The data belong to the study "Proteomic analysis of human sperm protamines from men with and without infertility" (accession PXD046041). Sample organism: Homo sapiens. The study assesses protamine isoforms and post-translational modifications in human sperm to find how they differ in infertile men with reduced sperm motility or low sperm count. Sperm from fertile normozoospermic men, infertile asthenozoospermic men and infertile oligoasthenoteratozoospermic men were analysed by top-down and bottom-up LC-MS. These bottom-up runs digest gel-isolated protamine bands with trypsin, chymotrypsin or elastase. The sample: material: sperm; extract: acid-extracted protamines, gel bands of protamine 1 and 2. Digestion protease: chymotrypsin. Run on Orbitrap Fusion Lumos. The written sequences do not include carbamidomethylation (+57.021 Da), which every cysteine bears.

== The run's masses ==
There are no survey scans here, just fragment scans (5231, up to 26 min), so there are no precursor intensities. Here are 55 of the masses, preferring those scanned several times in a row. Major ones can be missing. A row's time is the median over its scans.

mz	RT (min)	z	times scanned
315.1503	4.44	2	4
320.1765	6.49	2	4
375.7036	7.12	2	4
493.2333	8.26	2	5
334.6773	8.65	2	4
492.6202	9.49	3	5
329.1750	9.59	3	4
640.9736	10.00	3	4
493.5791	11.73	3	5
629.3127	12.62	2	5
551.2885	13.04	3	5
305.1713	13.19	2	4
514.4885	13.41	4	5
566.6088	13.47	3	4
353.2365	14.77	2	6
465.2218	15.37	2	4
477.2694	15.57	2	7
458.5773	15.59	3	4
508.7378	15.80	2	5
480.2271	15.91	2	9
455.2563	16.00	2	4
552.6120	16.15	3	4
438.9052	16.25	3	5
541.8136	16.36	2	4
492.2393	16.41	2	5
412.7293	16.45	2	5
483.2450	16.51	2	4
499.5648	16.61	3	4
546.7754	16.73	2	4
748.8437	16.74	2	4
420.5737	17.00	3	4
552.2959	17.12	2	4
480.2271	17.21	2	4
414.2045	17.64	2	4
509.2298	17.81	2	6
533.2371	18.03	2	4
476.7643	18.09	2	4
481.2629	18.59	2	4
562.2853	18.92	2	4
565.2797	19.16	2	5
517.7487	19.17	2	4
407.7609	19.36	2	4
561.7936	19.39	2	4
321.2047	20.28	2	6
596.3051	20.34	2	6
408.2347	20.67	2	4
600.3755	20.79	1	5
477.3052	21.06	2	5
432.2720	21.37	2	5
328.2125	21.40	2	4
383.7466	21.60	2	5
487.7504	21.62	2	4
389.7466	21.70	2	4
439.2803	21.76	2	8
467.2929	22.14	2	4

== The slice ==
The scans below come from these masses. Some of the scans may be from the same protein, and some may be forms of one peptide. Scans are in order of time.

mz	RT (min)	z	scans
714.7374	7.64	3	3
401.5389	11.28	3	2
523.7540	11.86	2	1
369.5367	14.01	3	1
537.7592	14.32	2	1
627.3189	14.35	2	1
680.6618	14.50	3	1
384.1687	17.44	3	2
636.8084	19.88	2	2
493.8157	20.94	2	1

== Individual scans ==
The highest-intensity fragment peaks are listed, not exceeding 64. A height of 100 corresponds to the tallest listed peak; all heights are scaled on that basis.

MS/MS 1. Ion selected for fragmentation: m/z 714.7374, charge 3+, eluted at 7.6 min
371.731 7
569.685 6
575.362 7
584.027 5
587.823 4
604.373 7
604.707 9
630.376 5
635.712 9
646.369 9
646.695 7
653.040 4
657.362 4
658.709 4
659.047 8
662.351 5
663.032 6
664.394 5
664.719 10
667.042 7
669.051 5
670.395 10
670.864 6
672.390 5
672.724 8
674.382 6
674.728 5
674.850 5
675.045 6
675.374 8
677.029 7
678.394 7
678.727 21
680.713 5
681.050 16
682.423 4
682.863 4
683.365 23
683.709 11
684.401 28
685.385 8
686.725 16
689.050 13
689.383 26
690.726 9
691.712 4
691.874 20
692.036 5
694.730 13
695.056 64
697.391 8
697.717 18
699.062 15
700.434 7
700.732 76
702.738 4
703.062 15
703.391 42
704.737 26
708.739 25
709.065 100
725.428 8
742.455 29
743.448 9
Peaks accounted for: y8^2 (587.823), b5 (725.428), y9-NH3^2 (657.362), precursor-H2O^3 (708.739), precursor-NH3^3 (709.065)
Peptide candidates:
* RQRQRSRRRRRRSCQ (0.60)
* something unlisted (0.40)
From: Sperm protamine P1 (PRM1, P04553), if the peptide is right

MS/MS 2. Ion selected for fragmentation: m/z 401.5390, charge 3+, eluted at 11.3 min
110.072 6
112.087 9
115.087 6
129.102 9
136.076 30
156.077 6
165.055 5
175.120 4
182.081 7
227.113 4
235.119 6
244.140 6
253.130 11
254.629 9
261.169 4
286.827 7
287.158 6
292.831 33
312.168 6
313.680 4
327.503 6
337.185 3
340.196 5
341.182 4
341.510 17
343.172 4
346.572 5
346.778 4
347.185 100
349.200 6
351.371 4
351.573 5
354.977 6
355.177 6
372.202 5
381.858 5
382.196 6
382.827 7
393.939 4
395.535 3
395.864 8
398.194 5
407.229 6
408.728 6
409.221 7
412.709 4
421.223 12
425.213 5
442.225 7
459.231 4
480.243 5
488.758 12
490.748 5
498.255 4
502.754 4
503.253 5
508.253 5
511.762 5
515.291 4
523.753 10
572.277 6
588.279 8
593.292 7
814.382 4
Peaks accounted for: y1 (182.081), y4 (588.279), y7^2 (480.243), y8^2 (523.753), b2 (244.140), b3 (372.202), b4 (459.231), y6-NH3 (814.382), b2-NH3 (227.113), b6-NH3^2 (343.172), b7-NH3^2 (421.223), b8-NH3^2 (502.754), precursor-H2O^3 (395.535), precursor-NH3^3 (395.864), imm. R-NH3 (112.087), imm. Y (136.076), b8-NH3^2 isotope (503.253)
Peptide candidates:
* RSQSRSRYY (0.99)
From: Sperm protamine P1 (PRM1, P04553)

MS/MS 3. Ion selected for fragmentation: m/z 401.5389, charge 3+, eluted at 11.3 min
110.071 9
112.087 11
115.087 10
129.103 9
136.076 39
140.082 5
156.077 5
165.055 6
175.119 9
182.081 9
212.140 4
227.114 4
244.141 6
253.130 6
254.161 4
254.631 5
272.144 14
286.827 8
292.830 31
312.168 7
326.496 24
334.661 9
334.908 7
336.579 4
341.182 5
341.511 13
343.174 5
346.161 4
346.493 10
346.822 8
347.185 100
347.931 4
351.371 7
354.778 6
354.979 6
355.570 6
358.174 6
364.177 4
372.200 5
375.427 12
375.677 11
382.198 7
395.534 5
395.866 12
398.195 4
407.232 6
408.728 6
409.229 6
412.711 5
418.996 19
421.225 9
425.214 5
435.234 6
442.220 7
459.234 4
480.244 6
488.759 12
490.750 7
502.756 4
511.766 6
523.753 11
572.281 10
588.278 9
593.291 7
The same precursor as scan 2 and at about the same time. Recurring here: scan 2's b2, b3, b4, y1, y4, y7^2 and y8^2.
Peaks accounted for: y1 (182.081), y4 (588.278), y7^2 (480.244), y8^2 (523.753), b2 (244.141), b3 (372.200), b4 (459.234), y5-NH3^2 (364.177), b2-NH3 (227.114), b6-NH3^2 (343.174), b7-NH3^2 (421.225), b8-NH3^2 (502.756), precursor-H2O^3 (395.534), precursor-NH3^3 (395.866), imm. R-NH3 (112.087), imm. Y (136.076)
Peptide candidates:
* RSQSRSRYY (0.99)
From: Sperm protamine P1 (PRM1, P04553)

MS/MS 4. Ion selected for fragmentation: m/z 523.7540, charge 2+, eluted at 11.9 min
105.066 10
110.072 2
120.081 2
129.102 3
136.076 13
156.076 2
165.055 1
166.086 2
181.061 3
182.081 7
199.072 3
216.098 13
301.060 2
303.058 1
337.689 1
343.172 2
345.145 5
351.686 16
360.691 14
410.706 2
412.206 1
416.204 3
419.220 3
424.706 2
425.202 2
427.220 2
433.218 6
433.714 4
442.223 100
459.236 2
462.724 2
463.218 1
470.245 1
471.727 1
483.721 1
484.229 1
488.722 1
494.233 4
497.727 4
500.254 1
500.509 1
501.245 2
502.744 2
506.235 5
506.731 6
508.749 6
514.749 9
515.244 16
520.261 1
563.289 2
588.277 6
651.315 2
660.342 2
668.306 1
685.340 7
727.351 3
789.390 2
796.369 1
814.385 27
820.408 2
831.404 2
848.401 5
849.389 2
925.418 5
Compared with scan 3, the neutral mass is about 156.10 Da lighter. The peaks in common include scan 3's y1 and y4. Moved by the same mass: scan 3's b3 to 216.098 (b2 here).
Peaks accounted for: y1 (182.081), y2 (345.145), y3 (501.245), y4 (588.277), y6 (831.404), y6^2 (416.204), b2 (216.098), b4 (459.236), b6^2 (351.686), b7^2 (433.218), y5-NH3 (727.351), y6-NH3 (814.385), y7-NH3^2 (471.727), b2-NH3 (199.072), b6-NH3 (685.340), b6-NH3^2 (343.172), b7-NH3 (848.401), b7-NH3^2 (424.706), precursor-H2O^2 (514.749), precursor-NH3^2 (515.244), imm. Y (136.076)
Peptide candidates:
* SQSRSRYY (0.99)
From: Sperm protamine P1 (PRM1, P04553)

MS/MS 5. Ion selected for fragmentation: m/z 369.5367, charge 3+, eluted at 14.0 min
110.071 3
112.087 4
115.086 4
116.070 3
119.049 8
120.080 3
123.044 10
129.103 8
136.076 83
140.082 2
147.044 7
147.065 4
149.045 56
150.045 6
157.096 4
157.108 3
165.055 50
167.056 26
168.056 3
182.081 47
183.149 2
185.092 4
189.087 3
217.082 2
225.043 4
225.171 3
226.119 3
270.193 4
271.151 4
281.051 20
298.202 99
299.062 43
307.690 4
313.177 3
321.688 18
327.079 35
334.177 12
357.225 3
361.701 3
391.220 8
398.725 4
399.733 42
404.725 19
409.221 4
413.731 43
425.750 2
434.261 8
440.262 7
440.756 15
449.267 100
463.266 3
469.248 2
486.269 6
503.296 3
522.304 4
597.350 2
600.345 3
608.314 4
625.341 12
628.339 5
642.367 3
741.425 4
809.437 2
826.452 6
Peaks accounted for: y1 (182.081), b2 (270.193), b3 (357.225), b4 (486.269), b5 (642.367), b5^2 (321.688), b7 (826.452), b7^2 (413.731), b8^2 (463.266), b5-NH3 (625.341), b5-NH3^2 (313.177), b6-NH3^2 (361.701), b7-H2O^2 (404.725), int RPSV (440.262), imm. R-NH3 (112.087), imm. Y (136.076)
Peptide candidates:
* RISERPSVY (0.99)
From: Cylicin-2 (CYLC2, Q14093)

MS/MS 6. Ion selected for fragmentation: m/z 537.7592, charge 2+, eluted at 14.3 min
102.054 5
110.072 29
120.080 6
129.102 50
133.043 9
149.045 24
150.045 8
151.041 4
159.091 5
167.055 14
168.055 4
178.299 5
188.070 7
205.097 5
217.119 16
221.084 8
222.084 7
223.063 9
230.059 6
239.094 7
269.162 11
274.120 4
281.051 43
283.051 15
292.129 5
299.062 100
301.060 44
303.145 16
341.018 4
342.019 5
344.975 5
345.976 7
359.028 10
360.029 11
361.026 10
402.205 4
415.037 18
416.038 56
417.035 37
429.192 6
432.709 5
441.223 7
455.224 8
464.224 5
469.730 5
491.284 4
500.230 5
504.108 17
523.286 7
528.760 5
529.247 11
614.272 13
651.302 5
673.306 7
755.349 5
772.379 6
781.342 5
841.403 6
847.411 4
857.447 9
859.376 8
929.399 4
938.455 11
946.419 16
Peaks accounted for: y2 (303.145), y5 (673.306), y6 (859.376), y7 (946.419), b6 (772.379), b7^2 (455.224), y7-NH3 (929.399), b6-NH3 (755.349), precursor-H2O^2 (528.760), precursor-NH3^2 (529.247), imm. H (110.072), imm. F (120.080), imm. W (159.091)
Peptide candidates:
* KSWNQQHF (0.90)
From: Cylicin-2 (CYLC2, Q14093)

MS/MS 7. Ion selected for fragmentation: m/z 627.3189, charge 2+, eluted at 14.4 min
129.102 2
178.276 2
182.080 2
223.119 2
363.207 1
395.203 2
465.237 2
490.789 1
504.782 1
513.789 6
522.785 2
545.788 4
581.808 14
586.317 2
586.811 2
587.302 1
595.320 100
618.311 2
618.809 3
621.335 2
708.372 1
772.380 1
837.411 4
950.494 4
Peaks accounted for: y1 (182.080), y4 (465.237), y5 (621.335), y7 (837.411), y8 (950.494), b6^2 (395.203), b6-NH3 (772.380), precursor-CH4SO^2 (595.320), precursor-H2O^2 (618.311), precursor-NH3^2 (618.809)
Peptide candidates:
* M(ox)RISERPSVY (0.90)
From: Cylicin-2 (CYLC2, Q14093)

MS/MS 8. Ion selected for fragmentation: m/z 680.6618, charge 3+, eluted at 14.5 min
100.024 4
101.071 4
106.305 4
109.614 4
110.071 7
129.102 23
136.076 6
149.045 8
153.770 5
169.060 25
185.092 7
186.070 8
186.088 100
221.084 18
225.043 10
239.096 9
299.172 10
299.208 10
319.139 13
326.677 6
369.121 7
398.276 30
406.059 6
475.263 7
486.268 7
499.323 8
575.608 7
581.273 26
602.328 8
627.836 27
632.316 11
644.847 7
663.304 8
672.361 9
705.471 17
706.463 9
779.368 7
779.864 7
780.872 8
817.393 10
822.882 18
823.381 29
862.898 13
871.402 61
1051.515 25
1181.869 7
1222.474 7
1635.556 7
Peaks accounted for: y2 (319.139), y5 (632.316), y7 (817.393), y9 (1051.515), y14^2 (779.368), y15^2 (822.882), y16^2 (871.402), y16^3 (581.273), b2 (186.088), b3 (299.172), y16-NH3^2 (862.898), b2-NH3 (169.060), int PS (185.092), imm. Q (101.071), imm. H (110.071), imm. Y (136.076), y14^2 isotope (779.864), y15^2 isotope (823.381)
Peptide candidates:
* GQLPSGSSQFPHGQKGQHY (0.90)
From: Semenogelin-2 (SEMG2, Q02383)

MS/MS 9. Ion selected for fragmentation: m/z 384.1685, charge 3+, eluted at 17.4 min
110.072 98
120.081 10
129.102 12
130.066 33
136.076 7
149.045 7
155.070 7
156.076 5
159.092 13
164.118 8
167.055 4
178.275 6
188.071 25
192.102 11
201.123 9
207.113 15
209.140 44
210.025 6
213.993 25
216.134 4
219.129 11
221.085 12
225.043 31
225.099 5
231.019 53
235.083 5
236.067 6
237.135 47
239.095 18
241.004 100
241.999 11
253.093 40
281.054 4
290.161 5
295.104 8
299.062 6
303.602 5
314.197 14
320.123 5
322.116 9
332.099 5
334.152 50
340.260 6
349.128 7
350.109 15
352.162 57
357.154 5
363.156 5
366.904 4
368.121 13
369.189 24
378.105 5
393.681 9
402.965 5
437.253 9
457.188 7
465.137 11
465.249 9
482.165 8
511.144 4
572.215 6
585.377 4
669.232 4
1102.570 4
Peaks accounted for: y2 (320.123), y3 (457.188), y4 (572.215), b2 (237.135), b3 (352.162), b4 (465.249), y5-NH3 (669.232), b3-H2O (334.152), a2 (209.140), a4 (437.253), int DHD (368.121), int NDHD (482.165), imm. H (110.072), imm. W (159.092)
Peptide candidates:
* HVDINDHDW (0.99)
From: Semenogelin-2 (SEMG2, Q02383)

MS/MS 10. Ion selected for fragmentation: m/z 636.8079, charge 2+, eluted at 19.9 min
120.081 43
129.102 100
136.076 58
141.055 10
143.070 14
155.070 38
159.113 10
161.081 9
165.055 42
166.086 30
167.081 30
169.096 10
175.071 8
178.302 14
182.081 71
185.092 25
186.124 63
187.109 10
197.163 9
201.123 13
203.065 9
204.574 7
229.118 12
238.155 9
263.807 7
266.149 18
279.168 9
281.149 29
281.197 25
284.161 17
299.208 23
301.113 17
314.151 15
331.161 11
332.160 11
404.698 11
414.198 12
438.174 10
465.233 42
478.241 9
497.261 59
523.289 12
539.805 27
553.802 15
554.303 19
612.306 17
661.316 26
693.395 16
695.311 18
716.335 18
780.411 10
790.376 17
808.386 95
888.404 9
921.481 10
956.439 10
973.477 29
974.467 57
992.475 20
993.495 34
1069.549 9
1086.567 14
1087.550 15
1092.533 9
Peaks accounted for: y1 (182.081), y2 (281.149), y4 (465.233), y5 (612.306), b2 (203.065), b3 (331.161), b6 (661.316), b7 (808.386), b7^2 (404.698), b9 (992.475), b4-H2O (414.198), b7-H2O (790.376), b8-NH3 (888.404), b9-H2O (974.467), a2 (175.071), int PSV-H2O (266.149), int PSV (284.161), int FPS-H2O (314.151), int FPS (332.160), imm. F (120.081), imm. Y (136.076)
Peptide candidates:
* SDKTTQFPSVY (0.99)
From: Isoform 3 of Calcium-binding tyrosine phosphorylation-regulated protein (CABYR, O75952-3) (or a close relative)

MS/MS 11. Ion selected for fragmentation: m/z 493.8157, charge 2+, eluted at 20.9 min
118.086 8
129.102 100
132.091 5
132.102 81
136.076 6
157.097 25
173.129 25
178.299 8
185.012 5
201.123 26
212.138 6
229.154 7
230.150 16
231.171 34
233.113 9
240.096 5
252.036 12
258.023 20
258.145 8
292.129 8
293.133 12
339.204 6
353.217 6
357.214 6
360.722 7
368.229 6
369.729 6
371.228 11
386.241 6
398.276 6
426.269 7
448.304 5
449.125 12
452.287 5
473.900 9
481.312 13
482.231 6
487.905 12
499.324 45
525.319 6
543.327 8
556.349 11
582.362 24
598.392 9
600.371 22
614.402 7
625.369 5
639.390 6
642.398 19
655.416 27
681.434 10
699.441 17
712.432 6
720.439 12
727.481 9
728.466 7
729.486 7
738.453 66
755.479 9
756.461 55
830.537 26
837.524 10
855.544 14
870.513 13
Peaks accounted for: y1 (132.102), y2 (231.171), y7 (729.486), y8 (830.537), b2 (157.097), b3 (258.145), b4 (386.241), b5 (499.324), b6 (556.349), b7 (655.416), b8 (756.461), b4-H2O (368.229), b5-H2O (481.312), b8-H2O (738.453), b8-H2O^2 (369.729), b9-H2O (837.524), a2 (129.102), a3 (230.150), a8 (728.466), int VT-CO (173.129), int VT (201.123), int GVTV (357.214), int IGVT (371.228), int KIGV (398.276)
Peptide candidates:
* GVTKIGVTVL (0.99)
From: Carbonyl reductase [NADPH] 1 (CBR1, P16152)

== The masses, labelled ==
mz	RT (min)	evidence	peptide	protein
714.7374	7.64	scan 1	RQRQRSRRRRRRSCQ (uncertain)	PRM1, if the peptide is right
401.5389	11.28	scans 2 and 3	RSQSRSRYY	PRM1
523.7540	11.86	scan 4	SQSRSRYY	PRM1
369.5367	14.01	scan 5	RISERPSVY	CYLC2
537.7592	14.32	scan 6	KSWNQQHF	CYLC2
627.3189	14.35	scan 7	M(ox)RISERPSVY	CYLC2
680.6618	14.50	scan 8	GQLPSGSSQFPHGQKGQHY	SEMG2
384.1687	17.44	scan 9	HVDINDHDW	SEMG2
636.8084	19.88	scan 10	SDKTTQFPSVY	CABYR (or a close relative)
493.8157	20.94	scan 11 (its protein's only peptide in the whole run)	GVTKIGVTVL	CBR1 (rests on one peptide)

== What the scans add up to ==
- Scans 2, 3 and 4: 2 peptides of Sperm protamine P1 (PRM1, P04553). These scans cover residues 8-16 of its 51 residues. Scan 1 may belong here too.
- Scans 5, 6 and 7: 3 peptides of Cylicin-2 (CYLC2, Q14093). These scans cover residues 26-33 and 82-91 of its 348 residues.
- Scans 8 and 9: 2 peptides of Semenogelin-2 (SEMG2, Q02383). These scans cover residues 30-48 and 70-78 of its 582 residues.